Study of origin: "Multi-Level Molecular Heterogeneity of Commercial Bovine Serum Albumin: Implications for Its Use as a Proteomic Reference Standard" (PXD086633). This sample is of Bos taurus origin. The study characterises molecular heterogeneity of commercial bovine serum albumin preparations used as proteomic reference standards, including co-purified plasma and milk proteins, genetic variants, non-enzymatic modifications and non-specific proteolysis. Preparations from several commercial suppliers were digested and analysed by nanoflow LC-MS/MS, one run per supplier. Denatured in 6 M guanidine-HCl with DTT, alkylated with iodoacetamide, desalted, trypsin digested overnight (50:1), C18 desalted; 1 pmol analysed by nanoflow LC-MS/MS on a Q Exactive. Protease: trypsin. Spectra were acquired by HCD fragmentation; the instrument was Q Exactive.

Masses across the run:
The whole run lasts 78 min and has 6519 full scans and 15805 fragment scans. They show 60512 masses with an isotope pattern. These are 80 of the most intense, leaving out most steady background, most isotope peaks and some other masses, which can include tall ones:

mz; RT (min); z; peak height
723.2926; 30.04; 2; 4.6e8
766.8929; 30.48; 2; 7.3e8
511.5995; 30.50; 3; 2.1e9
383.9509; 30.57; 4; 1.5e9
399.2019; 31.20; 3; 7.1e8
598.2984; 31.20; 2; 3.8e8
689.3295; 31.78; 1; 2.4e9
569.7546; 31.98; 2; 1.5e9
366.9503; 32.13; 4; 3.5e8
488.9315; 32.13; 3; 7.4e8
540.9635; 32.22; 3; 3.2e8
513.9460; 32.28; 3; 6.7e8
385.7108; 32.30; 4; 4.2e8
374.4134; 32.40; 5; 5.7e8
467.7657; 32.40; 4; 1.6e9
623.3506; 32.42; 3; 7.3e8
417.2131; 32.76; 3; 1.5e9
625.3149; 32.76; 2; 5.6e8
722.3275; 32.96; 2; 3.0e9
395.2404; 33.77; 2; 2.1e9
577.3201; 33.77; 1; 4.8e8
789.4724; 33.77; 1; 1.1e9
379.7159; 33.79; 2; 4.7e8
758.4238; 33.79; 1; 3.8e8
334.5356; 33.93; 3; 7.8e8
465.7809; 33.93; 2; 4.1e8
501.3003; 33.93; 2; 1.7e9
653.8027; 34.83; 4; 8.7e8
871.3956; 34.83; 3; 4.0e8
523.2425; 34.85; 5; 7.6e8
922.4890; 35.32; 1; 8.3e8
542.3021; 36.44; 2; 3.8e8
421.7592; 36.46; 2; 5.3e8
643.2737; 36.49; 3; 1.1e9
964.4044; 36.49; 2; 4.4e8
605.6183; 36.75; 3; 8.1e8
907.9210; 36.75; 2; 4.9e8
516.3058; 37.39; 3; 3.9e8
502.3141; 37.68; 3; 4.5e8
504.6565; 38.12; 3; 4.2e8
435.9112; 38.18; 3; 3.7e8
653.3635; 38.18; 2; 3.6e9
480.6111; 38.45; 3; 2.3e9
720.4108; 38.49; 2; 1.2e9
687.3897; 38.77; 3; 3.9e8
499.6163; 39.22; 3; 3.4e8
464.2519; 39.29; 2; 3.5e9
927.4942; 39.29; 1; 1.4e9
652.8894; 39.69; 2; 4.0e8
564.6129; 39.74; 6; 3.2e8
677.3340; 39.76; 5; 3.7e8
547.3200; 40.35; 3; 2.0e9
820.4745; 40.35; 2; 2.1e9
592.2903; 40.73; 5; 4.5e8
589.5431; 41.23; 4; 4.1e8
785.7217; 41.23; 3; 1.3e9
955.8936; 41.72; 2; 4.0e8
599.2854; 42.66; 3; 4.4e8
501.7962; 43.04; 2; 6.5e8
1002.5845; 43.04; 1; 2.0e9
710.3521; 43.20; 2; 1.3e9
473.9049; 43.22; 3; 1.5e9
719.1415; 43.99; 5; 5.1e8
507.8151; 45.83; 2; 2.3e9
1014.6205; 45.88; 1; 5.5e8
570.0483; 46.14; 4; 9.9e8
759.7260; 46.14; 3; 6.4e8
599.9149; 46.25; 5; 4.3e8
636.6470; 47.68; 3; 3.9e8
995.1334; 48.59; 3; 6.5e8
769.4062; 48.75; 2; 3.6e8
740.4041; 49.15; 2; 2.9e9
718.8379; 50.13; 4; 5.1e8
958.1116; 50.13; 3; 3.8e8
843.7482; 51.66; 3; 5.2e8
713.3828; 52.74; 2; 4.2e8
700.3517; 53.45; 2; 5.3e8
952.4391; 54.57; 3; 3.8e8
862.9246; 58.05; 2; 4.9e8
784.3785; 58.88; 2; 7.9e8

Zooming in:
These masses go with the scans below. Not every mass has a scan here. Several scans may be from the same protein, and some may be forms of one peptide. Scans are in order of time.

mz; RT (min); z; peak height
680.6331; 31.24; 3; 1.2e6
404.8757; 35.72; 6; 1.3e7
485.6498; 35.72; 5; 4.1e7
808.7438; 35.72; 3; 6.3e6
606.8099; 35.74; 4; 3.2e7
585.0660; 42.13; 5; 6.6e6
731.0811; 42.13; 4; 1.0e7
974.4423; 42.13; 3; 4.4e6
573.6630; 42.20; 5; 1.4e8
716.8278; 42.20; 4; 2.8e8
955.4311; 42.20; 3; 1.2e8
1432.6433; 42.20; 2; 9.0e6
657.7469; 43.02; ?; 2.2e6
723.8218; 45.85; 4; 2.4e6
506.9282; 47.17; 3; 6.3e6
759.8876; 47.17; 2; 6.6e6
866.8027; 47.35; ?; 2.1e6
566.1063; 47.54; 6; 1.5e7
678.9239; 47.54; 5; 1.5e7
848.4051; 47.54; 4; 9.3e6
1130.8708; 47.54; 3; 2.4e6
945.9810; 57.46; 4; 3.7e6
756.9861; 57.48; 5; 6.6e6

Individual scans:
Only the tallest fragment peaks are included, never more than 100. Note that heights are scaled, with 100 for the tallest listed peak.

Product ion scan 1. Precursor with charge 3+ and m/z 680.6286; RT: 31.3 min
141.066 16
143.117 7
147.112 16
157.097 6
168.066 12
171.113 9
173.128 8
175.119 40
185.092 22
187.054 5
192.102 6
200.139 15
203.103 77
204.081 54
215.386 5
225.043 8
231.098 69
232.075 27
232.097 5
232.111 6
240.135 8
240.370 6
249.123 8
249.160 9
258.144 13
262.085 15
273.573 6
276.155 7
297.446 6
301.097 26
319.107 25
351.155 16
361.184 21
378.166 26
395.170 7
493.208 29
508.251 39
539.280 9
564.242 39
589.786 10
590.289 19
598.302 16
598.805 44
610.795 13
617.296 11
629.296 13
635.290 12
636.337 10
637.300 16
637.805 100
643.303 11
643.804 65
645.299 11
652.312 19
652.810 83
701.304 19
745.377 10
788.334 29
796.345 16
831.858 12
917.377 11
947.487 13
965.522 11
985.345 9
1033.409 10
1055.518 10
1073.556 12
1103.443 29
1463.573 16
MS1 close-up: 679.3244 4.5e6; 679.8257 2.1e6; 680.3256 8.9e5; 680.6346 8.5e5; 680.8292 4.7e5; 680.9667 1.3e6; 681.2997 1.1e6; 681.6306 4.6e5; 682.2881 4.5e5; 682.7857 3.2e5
Fragment assignments:
- y1, 147.11
- y2, 276.16
- y4, 493.21
- y5, 564.24
- y6, 701.30
- y6++, 351.16
- y7, 788.33
- y8, 917.38
- y10, 1103.44
- y14++, 796.35
- y15++, 831.86
- b2, 231.10
- b3, 378.17
- y2-H2O, 258.14
- a2, 203.10
Likeliest peptide: TEFAKTC[Carbamidomethyl]VADESHAGC[Carbamidomethyl]EK
Confidence: 0.99
Source protein: Albumin (ALB, P02769)

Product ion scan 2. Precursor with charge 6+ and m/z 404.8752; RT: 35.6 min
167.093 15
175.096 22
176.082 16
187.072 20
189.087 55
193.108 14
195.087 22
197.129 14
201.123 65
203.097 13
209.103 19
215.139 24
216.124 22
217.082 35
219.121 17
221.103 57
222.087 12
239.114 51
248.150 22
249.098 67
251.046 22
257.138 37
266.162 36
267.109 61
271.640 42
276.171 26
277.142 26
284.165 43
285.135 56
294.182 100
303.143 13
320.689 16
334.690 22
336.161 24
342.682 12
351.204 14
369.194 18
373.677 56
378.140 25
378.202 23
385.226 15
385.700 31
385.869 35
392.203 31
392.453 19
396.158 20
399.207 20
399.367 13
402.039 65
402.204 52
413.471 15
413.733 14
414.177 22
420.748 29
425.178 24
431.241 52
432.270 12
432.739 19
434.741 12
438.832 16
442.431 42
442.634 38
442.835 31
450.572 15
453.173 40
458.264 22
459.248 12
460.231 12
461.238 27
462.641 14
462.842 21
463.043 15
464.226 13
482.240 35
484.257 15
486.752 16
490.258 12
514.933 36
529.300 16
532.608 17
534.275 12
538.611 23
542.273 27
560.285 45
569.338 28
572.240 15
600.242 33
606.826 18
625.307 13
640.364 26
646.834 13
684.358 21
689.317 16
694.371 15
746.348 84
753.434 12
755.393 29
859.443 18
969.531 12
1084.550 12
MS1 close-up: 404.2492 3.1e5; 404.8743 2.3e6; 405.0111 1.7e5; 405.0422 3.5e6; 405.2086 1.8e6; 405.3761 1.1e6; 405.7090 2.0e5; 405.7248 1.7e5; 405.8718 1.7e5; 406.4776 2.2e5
Fragment assignments:
- y2, 294.18
- y3, 431.24
- y3++, 216.12
- y4, 560.29
- y5, 689.32
- y6, 746.35
- y6++, 373.68
- y7, 859.44
- y10++, 625.31
- y12+++, 514.93
- y13+++, 538.61
- y19^6, 385.70
- b2, 217.08
- b4, 482.24
- b5++, 285.14
- b12+++, 484.26
- y2-H2O, 276.17
- y4-H2O, 542.27
- y4-H2O++, 271.64
- y5-H2O++, 336.16
- y9-H2O, 1084.55
- b4-H2O, 464.23
- a2, 189.09
- parent-NH3^6, 402.04
- internal-EHF, 414.18
- internal-RFK, 432.27
- internal-GEEH, 453.17
- internal-KSEI, 458.26
- y19^6 iso1, 385.87
- parent-NH3^6 iso1, 402.20
Likeliest peptide: DTHKSEIAHRFKDLGEEHFK
Confidence: 0.99
Source protein: Albumin (ALB, P02769)

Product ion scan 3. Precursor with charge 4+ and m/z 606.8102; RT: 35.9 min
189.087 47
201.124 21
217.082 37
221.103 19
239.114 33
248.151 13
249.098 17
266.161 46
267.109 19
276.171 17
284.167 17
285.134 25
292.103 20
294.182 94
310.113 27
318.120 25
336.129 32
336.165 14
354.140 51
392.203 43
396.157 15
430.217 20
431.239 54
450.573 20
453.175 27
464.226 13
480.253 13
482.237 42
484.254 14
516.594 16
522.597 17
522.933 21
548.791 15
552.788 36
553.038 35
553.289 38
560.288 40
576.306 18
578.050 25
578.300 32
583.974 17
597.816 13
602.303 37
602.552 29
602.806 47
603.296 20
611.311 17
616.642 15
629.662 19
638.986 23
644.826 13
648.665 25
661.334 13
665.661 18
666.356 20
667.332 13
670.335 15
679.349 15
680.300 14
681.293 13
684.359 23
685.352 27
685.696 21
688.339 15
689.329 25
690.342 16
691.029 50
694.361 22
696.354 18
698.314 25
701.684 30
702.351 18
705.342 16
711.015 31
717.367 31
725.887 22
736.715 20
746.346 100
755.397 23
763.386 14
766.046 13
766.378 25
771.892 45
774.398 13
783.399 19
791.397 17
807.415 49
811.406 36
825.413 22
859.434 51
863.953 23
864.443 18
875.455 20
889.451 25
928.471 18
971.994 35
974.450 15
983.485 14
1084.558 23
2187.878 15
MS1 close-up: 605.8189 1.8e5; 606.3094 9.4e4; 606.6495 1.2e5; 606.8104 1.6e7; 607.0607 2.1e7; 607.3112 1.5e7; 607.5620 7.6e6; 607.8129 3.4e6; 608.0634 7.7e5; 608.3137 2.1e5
Same neutral mass as scan 2, in a different charge state and at about the same time. The peaks in common include scan 2's b5++, b12+++, y2, y3, y4, y5, y6 and y7.
Fragment assignments:
- y2, 294.18
- y3, 431.24
- y4, 560.29
- y5, 689.33
- y6, 746.35
- y7, 859.43
- y7++, 430.22
- y8, 974.45
- y12++, 771.89
- y13++, 807.42
- y14++, 863.95
- y14+++, 576.31
- y15++, 928.47
- y16++, 971.99
- y17+++, 691.03
- y18+++, 736.72
- y18++++, 552.79
- y19++++, 578.05
- b2, 217.08
- b3, 354.14
- b4, 482.24
- b5++, 285.13
- b6, 698.31
- b7, 811.41
- b12++, 725.89
- b12+++, 484.25
- b13++, 783.40
- b13+++, 522.60
- b18+++, 711.02
- y2-H2O, 276.17
- y5-H2O++, 336.17
- y9-H2O, 1084.56
- y11-H2O++, 694.36
- y12-NH3++, 763.39
- b3-H2O, 336.13
- b4-H2O, 464.23
- b6-H2O, 680.30
- b6-NH3, 681.29
- b12-NH3++, 717.37
- b13-H2O++, 774.40
- a2, 189.09
- parent-H2O++++, 602.30
- parent-NH3++++, 602.55
- internal-TH-H2O, 221.10
- internal-TH, 239.11
- internal-EH-H2O, 249.10
- internal-HK, 266.16
- internal-EH, 267.11
- internal-GEEH, 453.18
- b13+++ iso1, 522.93
- y18++++ iso1, 553.04
- y18++++ iso2, 553.29
- y19++++ iso1, 578.30
- parent-NH3++++ iso1, 602.81
Likeliest peptide: DTHKSEIAHRFKDLGEEHFK
Confidence: 0.99
Source protein: Albumin (ALB, P02769)

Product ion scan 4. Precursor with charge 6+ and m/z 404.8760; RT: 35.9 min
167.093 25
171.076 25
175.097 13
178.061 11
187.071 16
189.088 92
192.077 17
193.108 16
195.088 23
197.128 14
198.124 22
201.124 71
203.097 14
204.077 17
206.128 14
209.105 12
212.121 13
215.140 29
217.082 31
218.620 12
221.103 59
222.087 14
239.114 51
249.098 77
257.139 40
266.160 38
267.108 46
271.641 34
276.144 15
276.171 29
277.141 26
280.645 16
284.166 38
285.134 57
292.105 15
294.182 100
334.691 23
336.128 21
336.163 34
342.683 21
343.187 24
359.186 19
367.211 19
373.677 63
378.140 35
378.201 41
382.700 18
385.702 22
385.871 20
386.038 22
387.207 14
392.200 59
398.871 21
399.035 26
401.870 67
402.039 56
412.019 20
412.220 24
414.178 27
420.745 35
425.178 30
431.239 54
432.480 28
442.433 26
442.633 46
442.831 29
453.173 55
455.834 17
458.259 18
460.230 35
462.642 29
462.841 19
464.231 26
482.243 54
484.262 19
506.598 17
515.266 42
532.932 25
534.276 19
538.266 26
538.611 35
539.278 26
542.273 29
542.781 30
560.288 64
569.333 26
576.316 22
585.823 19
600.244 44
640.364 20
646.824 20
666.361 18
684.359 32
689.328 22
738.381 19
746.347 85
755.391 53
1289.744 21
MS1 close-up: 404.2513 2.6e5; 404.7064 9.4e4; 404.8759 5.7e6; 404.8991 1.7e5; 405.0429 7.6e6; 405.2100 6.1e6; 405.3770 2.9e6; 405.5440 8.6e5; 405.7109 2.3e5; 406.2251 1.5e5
The same neutral mass as scan 3, in a different charge state and at about the same time. Shared peaks include scan 3's b5++, b12+++, y2, y3, y4, y5, y6 and y14+++.
Fragment assignments:
- y2, 294.18
- y3, 431.24
- y4, 560.29
- y4++, 280.65
- y5, 689.33
- y6, 746.35
- y6++, 373.68
- y13+++, 538.61
- y14+++, 576.32
- y19^6, 385.70
- b2, 217.08
- b4, 482.24
- b5++, 285.13
- b12+++, 484.26
- y2-H2O, 276.17
- y4-H2O, 542.27
- y4-H2O++, 271.64
- y5-H2O++, 336.16
- y9-H2O++, 542.78
- b3-H2O, 336.13
- b4-H2O, 464.23
- a2, 189.09
- parent-H2O^6, 401.87
- parent-NH3^6, 402.04
- internal-THK, 367.21
- internal-EHF, 414.18
- internal-GEEH, 453.17
- internal-KSEI, 458.26
- internal-HRFK, 569.33
- y19^6 iso1, 385.87
- y19^6 iso2, 386.04
Likeliest peptide: DTHKSEIAHRFKDLGEEHFK
Confidence: 0.99
Source protein: Albumin (ALB, P02769)

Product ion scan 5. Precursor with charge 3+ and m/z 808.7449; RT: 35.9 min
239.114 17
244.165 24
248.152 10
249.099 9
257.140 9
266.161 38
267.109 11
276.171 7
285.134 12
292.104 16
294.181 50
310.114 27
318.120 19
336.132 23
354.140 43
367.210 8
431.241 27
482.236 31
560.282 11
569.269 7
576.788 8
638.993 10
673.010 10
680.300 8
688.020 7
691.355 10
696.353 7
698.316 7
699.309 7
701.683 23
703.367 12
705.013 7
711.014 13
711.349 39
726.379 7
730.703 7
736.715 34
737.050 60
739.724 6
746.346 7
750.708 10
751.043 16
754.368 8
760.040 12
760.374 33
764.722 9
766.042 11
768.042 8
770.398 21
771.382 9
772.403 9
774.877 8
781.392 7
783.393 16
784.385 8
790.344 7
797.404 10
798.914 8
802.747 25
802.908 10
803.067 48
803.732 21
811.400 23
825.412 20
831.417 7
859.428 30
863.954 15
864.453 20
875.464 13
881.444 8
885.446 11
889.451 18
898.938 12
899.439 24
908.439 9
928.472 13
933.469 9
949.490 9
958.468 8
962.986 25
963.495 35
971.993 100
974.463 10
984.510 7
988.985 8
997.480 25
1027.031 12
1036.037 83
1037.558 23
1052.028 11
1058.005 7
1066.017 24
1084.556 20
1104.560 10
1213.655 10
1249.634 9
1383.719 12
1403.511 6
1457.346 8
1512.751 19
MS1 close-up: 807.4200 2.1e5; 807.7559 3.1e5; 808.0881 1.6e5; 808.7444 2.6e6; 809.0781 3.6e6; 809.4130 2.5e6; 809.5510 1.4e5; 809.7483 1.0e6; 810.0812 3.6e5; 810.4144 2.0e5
The same neutral mass as scan 4, in a different charge state and at about the same time. Shared peaks include scan 4's b4, b5++, y2, y3, y4 and y6.
Fragment assignments:
- y2, 294.18
- y3, 431.24
- y4, 560.28
- y6, 746.35
- y7, 859.43
- y8, 974.46
- y10, 1249.63
- y11++, 703.37
- y14++, 863.95
- y15++, 928.47
- y16++, 971.99
- y17++, 1036.04
- y18++, 1104.56
- y18+++, 736.72
- y19+++, 770.40
- b3, 354.14
- b4, 482.24
- b5, 569.27
- b5++, 285.13
- b6, 698.32
- b7, 811.40
- b13++, 783.39
- b17++, 997.48
- b18++, 1066.02
- y2-H2O, 276.17
- y9-H2O, 1084.56
- y13-NH3++, 798.91
- y16-H2O++, 962.99
- y16-NH3++, 963.50
- y17-H2O++, 1027.03
- b3-H2O, 336.13
- b6-H2O, 680.30
- b13-NH3++, 774.88
- b14-NH3++, 831.42
- b17-NH3++, 988.99
- parent-H2O+++, 802.75
- parent-NH3+++, 803.07
- internal-TH, 239.11
- internal-EH-H2O, 249.10
- internal-HK, 266.16
- internal-EH, 267.11
- internal-THK, 367.21
- y18+++ iso1, 737.05
- y14++ iso1, 864.45
Likeliest peptide: DTHKSEIAHRFKDLGEEHFK
Confidence: 0.99
Source protein: Albumin (ALB, P02769)

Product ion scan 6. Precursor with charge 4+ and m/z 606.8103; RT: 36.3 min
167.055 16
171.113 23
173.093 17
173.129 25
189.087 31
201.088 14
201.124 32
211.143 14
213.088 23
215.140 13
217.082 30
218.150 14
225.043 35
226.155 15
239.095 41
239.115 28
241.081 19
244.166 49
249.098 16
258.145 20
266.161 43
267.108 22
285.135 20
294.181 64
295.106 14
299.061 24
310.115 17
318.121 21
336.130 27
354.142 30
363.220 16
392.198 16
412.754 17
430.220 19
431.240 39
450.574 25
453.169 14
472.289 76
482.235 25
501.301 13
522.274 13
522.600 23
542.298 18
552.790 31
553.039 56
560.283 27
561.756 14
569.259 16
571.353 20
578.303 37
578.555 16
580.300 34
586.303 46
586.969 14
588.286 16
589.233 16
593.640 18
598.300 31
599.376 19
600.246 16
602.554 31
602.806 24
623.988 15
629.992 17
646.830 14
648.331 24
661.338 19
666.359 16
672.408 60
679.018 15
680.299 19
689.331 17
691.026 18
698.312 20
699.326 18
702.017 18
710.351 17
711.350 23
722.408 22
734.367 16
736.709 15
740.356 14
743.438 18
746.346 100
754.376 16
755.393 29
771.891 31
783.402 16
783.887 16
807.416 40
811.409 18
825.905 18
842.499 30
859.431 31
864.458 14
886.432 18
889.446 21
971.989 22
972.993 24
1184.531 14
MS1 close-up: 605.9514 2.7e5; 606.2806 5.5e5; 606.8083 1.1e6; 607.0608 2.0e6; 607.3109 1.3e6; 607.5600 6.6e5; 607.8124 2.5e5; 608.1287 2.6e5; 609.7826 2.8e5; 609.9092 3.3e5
The same neutral mass as scan 4, in a different charge state and at about the same time. The peaks in common include that scan's b2, b4, b5++, y2, y3, y4, y5 and y6.
Fragment assignments:
- y2, 294.18
- y3, 431.24
- y4, 560.28
- y5, 689.33
- y6, 746.35
- y7, 859.43
- y7++, 430.22
- y12++, 771.89
- y13++, 807.42
- y16++, 971.99
- y16+++, 648.33
- y17+++, 691.03
- y18+++, 736.71
- y18++++, 552.79
- b2, 217.08
- b3, 354.14
- b4, 482.24
- b5, 569.26
- b5++, 285.14
- b6, 698.31
- b13++, 783.40
- b13+++, 522.60
- b3-H2O, 336.13
- b6-H2O, 680.30
- a2, 189.09
- parent-NH3++++, 602.55
- y18++++ iso1, 553.04
- parent-NH3++++ iso1, 602.81
Likeliest peptide: DTHKSEIAHRFKDLGEEHFK
Confidence: 0.99
Source protein: Albumin (ALB, P02769)

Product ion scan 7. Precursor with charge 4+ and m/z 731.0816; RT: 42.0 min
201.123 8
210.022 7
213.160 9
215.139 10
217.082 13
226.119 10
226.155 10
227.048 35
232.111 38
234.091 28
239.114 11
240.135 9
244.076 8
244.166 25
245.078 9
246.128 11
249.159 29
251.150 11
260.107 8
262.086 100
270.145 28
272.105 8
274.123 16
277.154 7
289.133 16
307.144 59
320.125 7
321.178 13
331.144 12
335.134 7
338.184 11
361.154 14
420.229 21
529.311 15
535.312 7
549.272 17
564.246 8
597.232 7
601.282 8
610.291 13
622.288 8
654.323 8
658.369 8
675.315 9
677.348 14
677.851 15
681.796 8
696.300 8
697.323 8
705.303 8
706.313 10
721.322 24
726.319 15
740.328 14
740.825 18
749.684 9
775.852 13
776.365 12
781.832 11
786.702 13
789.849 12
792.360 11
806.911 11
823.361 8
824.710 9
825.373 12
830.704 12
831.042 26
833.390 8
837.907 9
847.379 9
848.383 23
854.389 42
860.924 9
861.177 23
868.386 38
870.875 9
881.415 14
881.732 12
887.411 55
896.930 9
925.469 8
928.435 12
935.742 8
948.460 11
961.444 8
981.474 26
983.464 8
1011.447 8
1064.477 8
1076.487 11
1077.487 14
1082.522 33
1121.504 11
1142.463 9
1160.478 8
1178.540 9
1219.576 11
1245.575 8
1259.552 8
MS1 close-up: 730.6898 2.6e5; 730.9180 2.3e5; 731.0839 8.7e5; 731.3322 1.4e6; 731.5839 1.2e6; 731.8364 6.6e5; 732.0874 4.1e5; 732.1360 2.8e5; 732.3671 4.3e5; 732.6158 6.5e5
Fragment assignments:
- y2, 307.14
- y3, 420.23
- y4, 549.27
- y6, 721.32
- y7, 868.39
- y8, 981.47
- y9, 1082.52
- y10, 1219.58
- y10++, 610.29
- y20+++, 792.36
- y21+++, 830.70
- y22+++, 854.39
- y23+++, 887.41
- b2, 262.09
- b3, 361.15
- y2-H2O, 289.13
- y10-H2O++, 601.28
- b2-H2O, 244.08
- a2, 234.09
- internal-FGD, 320.13
- internal-C[Carbamidomethyl]VA, 331.14
- internal-SLH, 338.18
- y21+++ iso1, 831.04
Likeliest peptide: TC[Carbamidomethyl]VADESH[Carbamidomethyl]AGC[Carbamidomethyl]EKSLHTLFGDELC[Carbamidomethyl]K
Confidence: 0.20
Lower-ranked matches: TC[Carbamidomethyl]VADESHAGC[Carbamidomethyl]EK[Carbamidomethyl]SLHTLFGDELC[Carbamidomethyl]K, probability 0.05; TC[Carbamidomethyl]VADE[Carbamidomethyl]SHAGC[Carbamidomethyl]EKSLHTLFGDELC[Carbamidomethyl]K, probability 0.05
Too few site-determining ions to place the modification firmly.
Source protein: Albumin (ALB, P02769), if the peptide is right

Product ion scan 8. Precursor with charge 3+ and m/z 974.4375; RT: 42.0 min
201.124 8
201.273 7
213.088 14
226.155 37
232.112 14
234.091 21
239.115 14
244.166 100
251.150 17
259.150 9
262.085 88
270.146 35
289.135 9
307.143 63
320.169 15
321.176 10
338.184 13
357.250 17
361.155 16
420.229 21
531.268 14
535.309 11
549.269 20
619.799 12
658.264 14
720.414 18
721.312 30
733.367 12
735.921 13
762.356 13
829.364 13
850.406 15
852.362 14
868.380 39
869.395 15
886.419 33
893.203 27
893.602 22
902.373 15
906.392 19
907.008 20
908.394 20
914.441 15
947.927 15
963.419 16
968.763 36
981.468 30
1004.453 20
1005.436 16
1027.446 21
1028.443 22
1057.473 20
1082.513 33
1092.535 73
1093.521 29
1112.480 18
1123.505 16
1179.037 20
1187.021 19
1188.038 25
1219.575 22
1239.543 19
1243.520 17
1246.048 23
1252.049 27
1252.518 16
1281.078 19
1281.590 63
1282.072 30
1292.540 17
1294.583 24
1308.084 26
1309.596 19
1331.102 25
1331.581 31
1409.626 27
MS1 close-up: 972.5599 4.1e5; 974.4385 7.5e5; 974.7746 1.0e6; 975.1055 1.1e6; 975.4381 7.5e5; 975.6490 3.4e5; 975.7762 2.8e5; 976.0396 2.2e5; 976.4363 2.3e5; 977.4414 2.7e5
Fragment assignments:
- y2, 307.14
- y3, 420.23
- y4, 549.27
- y6, 721.31
- y7, 868.38
- y8, 981.47
- y9, 1082.51
- y10, 1219.58
- y19++, 1123.51
- y20++, 1188.04
- y22++, 1281.08
- b2, 262.09
- b3, 361.16
- b18++, 1027.45
- b21++, 1187.02
- b23++, 1308.08
- y4-H2O, 531.27
- y20-H2O++, 1179.04
- a2, 234.09
- parent-NH3+++, 968.76
- internal-SLH-H2O, 320.17
- internal-SLH, 338.18
Likeliest peptide: TC[Carbamidomethyl]VADESH[Carbamidomethyl]AGC[Carbamidomethyl]EKSLHTLFGDELC[Carbamidomethyl]K
Confidence: 0.40
Lower-ranked matches: TC[Carbamidomethyl]VADESHAGC[Carbamidomethyl]EK[Carbamidomethyl]SLHTLFGDELC[Carbamidomethyl]K, probability 0.15; TC[Carbamidomethyl]VADESHAGC[Carbamidomethyl]E[Carbamidomethyl]KSLHTLFGDELC[Carbamidomethyl]K, probability 0.10
Too few site-determining ions to place the modification firmly.
Source protein: Albumin (ALB, P02769), if the peptide is right

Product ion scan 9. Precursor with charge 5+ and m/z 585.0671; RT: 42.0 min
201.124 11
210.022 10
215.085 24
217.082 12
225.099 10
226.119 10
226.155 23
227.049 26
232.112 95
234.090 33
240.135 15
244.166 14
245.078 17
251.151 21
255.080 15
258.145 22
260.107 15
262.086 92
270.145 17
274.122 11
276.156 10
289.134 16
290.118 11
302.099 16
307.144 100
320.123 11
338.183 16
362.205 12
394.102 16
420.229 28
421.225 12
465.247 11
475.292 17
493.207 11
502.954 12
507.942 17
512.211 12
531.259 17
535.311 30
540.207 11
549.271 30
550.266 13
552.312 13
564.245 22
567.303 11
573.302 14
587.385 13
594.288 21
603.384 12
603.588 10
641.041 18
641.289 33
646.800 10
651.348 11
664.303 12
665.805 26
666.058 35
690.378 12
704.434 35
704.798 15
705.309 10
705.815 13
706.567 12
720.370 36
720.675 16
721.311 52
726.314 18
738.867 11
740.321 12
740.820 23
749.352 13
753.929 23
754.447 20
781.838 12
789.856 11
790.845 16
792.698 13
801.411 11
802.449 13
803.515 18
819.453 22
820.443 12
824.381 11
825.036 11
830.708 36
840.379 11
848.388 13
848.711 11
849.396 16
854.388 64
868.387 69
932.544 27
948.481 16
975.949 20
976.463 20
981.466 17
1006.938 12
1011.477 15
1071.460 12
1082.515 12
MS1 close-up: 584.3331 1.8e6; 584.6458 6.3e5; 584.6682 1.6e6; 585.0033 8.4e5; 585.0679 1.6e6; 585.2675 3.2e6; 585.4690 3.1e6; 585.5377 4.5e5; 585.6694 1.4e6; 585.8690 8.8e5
Fragment assignments:
- y2, 307.14
- y3, 420.23
- y4, 549.27
- y5, 664.30
- y6, 721.31
- y7, 868.39
- y8, 981.47
- y9, 1082.52
- y12++, 738.87
- y16++, 975.95
- y17++, 1011.48
- y19+++, 749.35
- y21+++, 830.71
- y22+++, 854.39
- b2, 262.09
- y2-H2O, 289.13
- y2-NH3, 290.12
- y4-H2O, 531.26
- a2, 234.09
- internal-GDE, 302.10
- internal-FGD, 320.12
Likeliest peptide: TC[Carbamidomethyl]VADESHAGC[Carbamidomethyl]EKSLH[Carbamidomethyl]TLFGDELC[Carbamidomethyl]K
Confidence: 0.65
Source protein: Albumin (ALB, P02769), if the peptide is right

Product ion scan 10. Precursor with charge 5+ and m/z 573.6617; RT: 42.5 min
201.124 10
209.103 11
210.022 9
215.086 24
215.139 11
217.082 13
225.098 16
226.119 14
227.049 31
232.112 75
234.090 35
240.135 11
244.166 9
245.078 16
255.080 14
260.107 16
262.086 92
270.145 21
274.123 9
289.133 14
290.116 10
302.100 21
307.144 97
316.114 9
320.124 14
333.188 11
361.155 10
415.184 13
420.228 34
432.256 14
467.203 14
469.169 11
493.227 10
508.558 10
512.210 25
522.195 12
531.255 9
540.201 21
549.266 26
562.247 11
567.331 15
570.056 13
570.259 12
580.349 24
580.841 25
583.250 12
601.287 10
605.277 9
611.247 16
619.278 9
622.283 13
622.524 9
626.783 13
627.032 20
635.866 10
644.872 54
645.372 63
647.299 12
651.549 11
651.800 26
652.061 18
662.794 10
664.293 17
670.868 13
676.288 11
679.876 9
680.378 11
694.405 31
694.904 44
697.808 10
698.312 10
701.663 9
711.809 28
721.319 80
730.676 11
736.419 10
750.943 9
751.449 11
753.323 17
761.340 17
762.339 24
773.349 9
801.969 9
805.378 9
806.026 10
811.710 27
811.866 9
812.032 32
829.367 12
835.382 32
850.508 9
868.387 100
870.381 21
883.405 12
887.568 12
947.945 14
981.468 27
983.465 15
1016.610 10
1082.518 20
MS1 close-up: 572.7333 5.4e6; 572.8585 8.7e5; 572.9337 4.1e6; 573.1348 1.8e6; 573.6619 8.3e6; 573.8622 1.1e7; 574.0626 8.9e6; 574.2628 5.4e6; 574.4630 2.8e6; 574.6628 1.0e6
Fragment assignments:
- y2, 307.14
- y3, 420.23
- y4, 549.27
- y5, 664.29
- y6, 721.32
- y7, 868.39
- y8, 981.47
- y9, 1082.52
- y20+++, 773.35
- y22+++, 835.38
- b2, 262.09
- b3, 361.16
- y2-H2O, 289.13
- y2-NH3, 290.12
- y4-H2O, 531.26
- y10-H2O++, 601.29
- a2, 234.09
- parent-H2O^5, 570.06
- parent-NH3^5, 570.26
- internal-GDE, 302.10
- internal-ADE, 316.11
- internal-FGD, 320.12
- internal-VADE, 415.18
- internal-DESH, 469.17
Likeliest peptide: TC[Carbamidomethyl]VADESHAGC[Carbamidomethyl]EKSLHTLFGDELC[Carbamidomethyl]K
Confidence: 0.99
Source protein: Albumin (ALB, P02769)

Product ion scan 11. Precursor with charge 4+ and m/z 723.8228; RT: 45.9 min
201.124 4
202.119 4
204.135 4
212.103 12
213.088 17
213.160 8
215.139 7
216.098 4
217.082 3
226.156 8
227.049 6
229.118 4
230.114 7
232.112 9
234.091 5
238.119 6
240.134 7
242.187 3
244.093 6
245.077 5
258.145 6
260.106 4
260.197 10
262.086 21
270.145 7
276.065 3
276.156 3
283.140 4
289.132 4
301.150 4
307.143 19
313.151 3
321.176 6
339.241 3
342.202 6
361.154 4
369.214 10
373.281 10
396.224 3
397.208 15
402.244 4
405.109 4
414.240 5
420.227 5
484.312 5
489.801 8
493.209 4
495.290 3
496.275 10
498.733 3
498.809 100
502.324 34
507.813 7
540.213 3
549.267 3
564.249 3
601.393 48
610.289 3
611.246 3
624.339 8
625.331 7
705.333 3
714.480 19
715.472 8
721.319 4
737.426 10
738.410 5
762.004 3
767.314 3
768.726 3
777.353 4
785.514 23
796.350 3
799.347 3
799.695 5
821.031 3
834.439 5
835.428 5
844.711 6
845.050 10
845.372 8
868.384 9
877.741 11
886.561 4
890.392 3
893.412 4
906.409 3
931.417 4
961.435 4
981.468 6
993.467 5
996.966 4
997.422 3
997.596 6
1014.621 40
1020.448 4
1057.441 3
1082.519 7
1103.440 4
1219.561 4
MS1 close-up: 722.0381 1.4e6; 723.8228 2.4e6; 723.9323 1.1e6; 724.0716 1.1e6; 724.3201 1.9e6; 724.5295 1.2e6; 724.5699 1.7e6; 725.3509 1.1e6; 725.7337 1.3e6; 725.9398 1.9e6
Fragment assignments:
- y2, 307.14
- y3, 420.23
- y4, 549.27
- y6, 721.32
- y7, 868.38
- y8, 981.47
- y9, 1082.52
- y10, 1219.56
- y10++, 610.29
- y16++, 961.44
- y17++, 996.97
- y21+++, 821.03
- y22+++, 844.71
- y23+++, 877.74
- b2, 262.09
- b3, 361.15
- y2-H2O, 289.13
- a2, 234.09
- y22+++ iso1, 845.05
Likeliest peptide: TC[Carbamidomethyl]VADESHAGC[Carbamidomethyl]EK[Formyl]SLHTLFGDELC[Carbamidomethyl]K
Confidence: 0.30
Lower-ranked matches: TC[Carbamidomethyl]VADESHAGC[Carbamidomethyl]EKS[Formyl]LHTLFGDELC[Carbamidomethyl]K, probability 0.10
Too few site-determining ions to place the modification firmly.
Source protein: Albumin (ALB, P02769), if the peptide is right

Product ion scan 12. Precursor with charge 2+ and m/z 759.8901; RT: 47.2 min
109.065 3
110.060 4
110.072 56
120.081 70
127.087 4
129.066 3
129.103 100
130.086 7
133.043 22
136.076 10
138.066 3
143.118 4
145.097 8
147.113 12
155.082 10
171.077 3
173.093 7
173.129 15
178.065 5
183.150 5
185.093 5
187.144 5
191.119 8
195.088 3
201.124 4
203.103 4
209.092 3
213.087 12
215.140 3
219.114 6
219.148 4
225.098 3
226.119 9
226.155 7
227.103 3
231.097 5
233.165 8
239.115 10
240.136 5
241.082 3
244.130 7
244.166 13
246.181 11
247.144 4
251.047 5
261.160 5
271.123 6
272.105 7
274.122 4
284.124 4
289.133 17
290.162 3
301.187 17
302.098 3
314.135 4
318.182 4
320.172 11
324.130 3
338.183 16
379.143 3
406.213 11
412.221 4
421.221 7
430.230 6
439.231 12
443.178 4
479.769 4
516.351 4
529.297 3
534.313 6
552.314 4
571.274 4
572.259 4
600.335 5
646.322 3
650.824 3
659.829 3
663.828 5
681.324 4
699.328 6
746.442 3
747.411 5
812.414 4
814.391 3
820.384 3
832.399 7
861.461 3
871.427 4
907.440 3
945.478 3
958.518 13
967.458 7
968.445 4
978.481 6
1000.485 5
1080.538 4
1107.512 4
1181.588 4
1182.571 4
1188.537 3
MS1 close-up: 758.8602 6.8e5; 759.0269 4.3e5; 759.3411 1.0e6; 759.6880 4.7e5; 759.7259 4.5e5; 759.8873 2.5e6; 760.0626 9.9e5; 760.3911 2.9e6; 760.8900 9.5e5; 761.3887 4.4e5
Fragment assignments:
- y2, 246.18
- y3, 406.21
- y7, 820.38
- y8, 967.46
- y9, 1080.54
- y10, 1181.59
- y11++, 659.83
- b2, 201.12
- b3, 338.18
- b4, 439.23
- b5, 552.31
- b8, 871.43
- b9, 1000.49
- y11-H2O++, 650.82
- b3-H2O, 320.17
- b4-H2O, 421.22
- a2, 173.13
- internal-GDE, 302.10
- internal-LFG, 318.18
- imm. H, 110.07
- imm. F, 120.08
- imm. C(cam), 133.04
Likeliest peptide: SLHTLFGDELC[Carbamidomethyl]KV
Confidence: 0.99
Source protein: Albumin (ALB, P02769)

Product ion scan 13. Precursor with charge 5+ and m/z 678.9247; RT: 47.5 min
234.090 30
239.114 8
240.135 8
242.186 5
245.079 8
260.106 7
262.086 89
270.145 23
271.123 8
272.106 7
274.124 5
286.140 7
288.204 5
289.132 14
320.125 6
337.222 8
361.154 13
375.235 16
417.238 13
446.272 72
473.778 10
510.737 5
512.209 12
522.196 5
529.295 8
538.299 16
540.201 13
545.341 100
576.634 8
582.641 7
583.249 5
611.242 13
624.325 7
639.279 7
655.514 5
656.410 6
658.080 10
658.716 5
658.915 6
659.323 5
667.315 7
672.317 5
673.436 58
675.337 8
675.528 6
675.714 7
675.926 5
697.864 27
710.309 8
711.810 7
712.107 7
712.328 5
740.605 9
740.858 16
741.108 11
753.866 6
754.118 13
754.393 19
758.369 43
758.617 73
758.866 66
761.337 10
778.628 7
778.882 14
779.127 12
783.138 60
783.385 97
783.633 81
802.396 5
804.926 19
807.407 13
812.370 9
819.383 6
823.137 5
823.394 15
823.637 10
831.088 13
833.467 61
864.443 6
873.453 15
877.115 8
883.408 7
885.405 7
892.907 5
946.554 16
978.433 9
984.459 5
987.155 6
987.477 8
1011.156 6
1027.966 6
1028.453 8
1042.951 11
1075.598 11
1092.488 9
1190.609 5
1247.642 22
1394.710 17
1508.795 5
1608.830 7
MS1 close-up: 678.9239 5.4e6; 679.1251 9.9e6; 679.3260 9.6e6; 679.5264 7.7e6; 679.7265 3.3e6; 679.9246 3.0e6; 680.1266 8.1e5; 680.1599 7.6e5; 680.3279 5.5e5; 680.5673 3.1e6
Relative to scan 10, this peptide measures about 526.32 Da heavier. Shared peaks include scan 10's b2 and b3. Shifted by that mass: that scan's y2 to 833.47 (y7 here), y3 to 946.55 (y8 here), y4 to 1075.60 (y9 here), y6 to 1247.64 (y11 here), y7 to 1394.71 (y12 here).
Fragment assignments:
- y2, 288.20
- y3, 375.24
- y4, 446.27
- y5, 545.34
- y6, 673.44
- y6++, 337.22
- y7, 833.47
- y7++, 417.24
- y8, 946.55
- y8++, 473.78
- y9, 1075.60
- y9++, 538.30
- y11, 1247.64
- y11++, 624.33
- y12, 1394.71
- y12++, 697.86
- y14, 1608.83
- y14++, 804.93
- y15++, 873.45
- y15+++, 582.64
- y21+++, 807.41
- y22+++, 831.09
- y29^5, 658.72
- b2, 262.09
- b3, 361.15
- y6-NH3, 656.41
- y9-H2O++, 529.30
- y15-H2O++, 864.44
- b20-NH3++, 1092.49
- a2, 234.09
- internal-HT, 239.11
- internal-DE, 245.08
- internal-C[Carbamidomethyl]V, 260.11
- internal-LC[Carbamidomethyl], 274.12
- internal-VAD, 286.14
- internal-C[Carbamidomethyl]K, 289.13
- internal-FGD, 320.13
- y29^5 iso1, 658.92
Likeliest peptide: TC[Carbamidomethyl]VADESHAGC[Carbamidomethyl]EKSLHTLFGDELC[Carbamidomethyl]KVASLR
Confidence: 0.99
Source protein: Albumin (ALB, P02769)

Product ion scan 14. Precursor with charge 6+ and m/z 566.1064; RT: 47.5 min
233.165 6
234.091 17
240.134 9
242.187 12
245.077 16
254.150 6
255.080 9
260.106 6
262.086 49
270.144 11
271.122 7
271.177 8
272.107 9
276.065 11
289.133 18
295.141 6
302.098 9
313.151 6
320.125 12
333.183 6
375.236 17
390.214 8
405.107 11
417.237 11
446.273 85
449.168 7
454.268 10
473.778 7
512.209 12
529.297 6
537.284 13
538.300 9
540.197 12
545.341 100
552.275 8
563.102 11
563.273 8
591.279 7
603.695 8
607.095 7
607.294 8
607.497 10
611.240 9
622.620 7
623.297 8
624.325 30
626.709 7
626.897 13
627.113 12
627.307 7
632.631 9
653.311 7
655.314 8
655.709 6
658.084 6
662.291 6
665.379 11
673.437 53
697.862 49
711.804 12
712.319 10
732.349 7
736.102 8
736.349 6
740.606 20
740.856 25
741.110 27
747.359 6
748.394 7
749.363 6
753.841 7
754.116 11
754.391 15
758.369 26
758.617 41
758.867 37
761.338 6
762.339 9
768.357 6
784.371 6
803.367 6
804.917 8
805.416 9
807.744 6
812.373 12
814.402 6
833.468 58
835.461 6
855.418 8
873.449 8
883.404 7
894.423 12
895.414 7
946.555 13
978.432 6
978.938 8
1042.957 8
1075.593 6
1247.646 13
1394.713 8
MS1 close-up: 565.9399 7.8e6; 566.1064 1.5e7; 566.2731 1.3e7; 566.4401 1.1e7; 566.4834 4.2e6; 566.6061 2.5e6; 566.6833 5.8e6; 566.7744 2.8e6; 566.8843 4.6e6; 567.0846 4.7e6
Fragment assignments:
- y3, 375.24
- y4, 446.27
- y5, 545.34
- y6, 673.44
- y7, 833.47
- y7++, 417.24
- y8, 946.56
- y8++, 473.78
- y9, 1075.59
- y9++, 538.30
- y11, 1247.65
- y11++, 624.33
- y12, 1394.71
- y12++, 697.86
- y14++, 804.92
- y15++, 873.45
- b2, 262.09
- y2-NH3, 271.18
- y9-H2O++, 529.30
- a2, 234.09
- parent-NH3^6, 563.10
- internal-DE, 245.08
- internal-C[Carbamidomethyl]V, 260.11
- internal-C[Carbamidomethyl]K, 289.13
- internal-GDE, 302.10
- internal-FGD, 320.13
- internal-FGDE, 449.17
- parent-NH3^6 iso1, 563.27
- y14++ iso1, 805.42
Likeliest peptide: TC[Carbamidomethyl]VADESHAGC[Carbamidomethyl]EKSLHTLFGDELC[Carbamidomethyl]KVASLR selected as M+1
Confidence: 0.90
Source protein: Albumin (ALB, P02769)

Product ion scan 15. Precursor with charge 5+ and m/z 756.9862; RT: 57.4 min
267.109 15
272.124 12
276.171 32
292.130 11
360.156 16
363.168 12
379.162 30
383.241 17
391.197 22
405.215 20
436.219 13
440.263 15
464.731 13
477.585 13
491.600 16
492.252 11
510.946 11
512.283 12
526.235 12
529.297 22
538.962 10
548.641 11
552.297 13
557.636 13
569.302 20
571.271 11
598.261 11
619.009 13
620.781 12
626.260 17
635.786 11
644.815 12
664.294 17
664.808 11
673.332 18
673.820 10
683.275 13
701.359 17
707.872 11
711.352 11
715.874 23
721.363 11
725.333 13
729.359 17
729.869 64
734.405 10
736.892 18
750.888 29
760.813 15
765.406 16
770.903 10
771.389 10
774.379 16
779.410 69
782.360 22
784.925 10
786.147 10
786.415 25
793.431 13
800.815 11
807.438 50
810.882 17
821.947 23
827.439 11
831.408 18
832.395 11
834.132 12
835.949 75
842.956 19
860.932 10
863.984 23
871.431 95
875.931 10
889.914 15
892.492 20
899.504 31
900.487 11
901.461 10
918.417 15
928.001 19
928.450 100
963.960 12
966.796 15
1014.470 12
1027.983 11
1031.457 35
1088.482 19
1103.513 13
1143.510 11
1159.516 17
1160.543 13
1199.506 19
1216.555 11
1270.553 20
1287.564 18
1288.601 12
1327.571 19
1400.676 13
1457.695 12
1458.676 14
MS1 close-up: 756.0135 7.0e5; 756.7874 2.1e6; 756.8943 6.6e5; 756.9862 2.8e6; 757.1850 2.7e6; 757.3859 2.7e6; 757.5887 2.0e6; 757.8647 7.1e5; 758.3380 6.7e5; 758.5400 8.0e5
Fragment assignments: none made
Likeliest peptide: no peptide assigned

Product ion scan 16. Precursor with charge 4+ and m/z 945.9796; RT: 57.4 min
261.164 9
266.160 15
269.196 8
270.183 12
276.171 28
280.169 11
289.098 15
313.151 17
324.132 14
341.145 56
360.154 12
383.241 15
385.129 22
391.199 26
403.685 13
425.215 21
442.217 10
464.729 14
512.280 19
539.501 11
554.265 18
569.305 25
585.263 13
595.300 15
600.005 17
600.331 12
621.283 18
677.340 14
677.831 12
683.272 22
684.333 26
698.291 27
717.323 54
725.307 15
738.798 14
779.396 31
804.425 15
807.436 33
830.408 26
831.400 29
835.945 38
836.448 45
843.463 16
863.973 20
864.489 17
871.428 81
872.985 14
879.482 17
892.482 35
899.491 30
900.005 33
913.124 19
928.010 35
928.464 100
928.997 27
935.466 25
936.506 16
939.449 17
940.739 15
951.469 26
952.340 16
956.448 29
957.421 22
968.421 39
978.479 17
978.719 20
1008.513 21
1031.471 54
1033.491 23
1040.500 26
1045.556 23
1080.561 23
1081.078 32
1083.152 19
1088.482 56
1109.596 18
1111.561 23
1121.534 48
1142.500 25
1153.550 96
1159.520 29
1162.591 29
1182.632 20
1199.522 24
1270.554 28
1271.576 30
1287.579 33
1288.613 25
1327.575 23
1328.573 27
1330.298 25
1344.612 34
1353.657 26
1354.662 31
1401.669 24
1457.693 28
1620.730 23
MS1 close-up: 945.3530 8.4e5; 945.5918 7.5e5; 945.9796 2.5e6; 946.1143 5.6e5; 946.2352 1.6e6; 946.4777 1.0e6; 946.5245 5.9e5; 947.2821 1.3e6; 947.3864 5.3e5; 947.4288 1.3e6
Fragment assignments: none made
Likeliest peptide: unidentified

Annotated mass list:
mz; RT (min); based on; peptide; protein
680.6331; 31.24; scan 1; TEFAKTC[Carbamidomethyl]VADESHAGC[Carbamidomethyl]EK; ALB
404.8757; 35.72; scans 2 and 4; DTHKSEIAHRFKDLGEEHFK; ALB
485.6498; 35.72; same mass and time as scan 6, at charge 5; DTHKSEIAHRFKDLGEEHFK; ALB
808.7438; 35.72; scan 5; DTHKSEIAHRFKDLGEEHFK; ALB
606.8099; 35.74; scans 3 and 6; DTHKSEIAHRFKDLGEEHFK; ALB
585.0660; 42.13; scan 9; TC[Carbamidomethyl]VADESHAGC[Carbamidomethyl]EKSLH[Carbamidomethyl]TLFGDELC[Carbamidomethyl]K (uncertain); ALB, if the peptide is right
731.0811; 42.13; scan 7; TC[Carbamidomethyl]VADESH[Carbamidomethyl]AGC[Carbamidomethyl]EKSLHTLFGDELC[Carbamidomethyl]K (only a guess); ALB, if the peptide is right
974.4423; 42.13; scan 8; TC[Carbamidomethyl]VADESH[Carbamidomethyl]AGC[Carbamidomethyl]EKSLHTLFGDELC[Carbamidomethyl]K (only a guess); ALB, if the peptide is right
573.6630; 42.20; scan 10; TC[Carbamidomethyl]VADESHAGC[Carbamidomethyl]EKSLHTLFGDELC[Carbamidomethyl]K; ALB
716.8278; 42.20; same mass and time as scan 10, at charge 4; TC[Carbamidomethyl]VADESHAGC[Carbamidomethyl]EKSLHTLFGDELC[Carbamidomethyl]K; ALB
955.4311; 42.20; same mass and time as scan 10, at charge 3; TC[Carbamidomethyl]VADESHAGC[Carbamidomethyl]EKSLHTLFGDELC[Carbamidomethyl]K; ALB
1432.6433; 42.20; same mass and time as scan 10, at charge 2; TC[Carbamidomethyl]VADESHAGC[Carbamidomethyl]EKSLHTLFGDELC[Carbamidomethyl]K; ALB
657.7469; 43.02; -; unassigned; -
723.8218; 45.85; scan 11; TC[Carbamidomethyl]VADESHAGC[Carbamidomethyl]EK[Formyl]SLHTLFGDELC[Carbamidomethyl]K (only a guess); ALB, if the peptide is right
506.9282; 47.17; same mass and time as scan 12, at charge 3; SLHTLFGDELC[Carbamidomethyl]KV; ALB
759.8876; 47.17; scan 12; SLHTLFGDELC[Carbamidomethyl]KV; ALB
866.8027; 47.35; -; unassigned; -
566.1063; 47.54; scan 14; TC[Carbamidomethyl]VADESHAGC[Carbamidomethyl]EKSLHTLFGDELC[Carbamidomethyl]KVASLR selected as M+1; ALB
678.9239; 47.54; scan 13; TC[Carbamidomethyl]VADESHAGC[Carbamidomethyl]EKSLHTLFGDELC[Carbamidomethyl]KVASLR; ALB
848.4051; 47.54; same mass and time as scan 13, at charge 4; TC[Carbamidomethyl]VADESHAGC[Carbamidomethyl]EKSLHTLFGDELC[Carbamidomethyl]KVASLR; ALB
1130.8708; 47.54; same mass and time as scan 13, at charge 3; TC[Carbamidomethyl]VADESHAGC[Carbamidomethyl]EKSLHTLFGDELC[Carbamidomethyl]KVASLR; ALB
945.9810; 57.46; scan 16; unassigned; -
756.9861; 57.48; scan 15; unassigned; -

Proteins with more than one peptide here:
- Scans 1, 2, 3, 4, 5, 6, 10, 12, 13 and 14: 5 peptides of Albumin (ALB, P02769). These scans cover residues 25-44 and 71-105 of its 607 residues. Scans 7, 8, 9 and 11 may belong here too.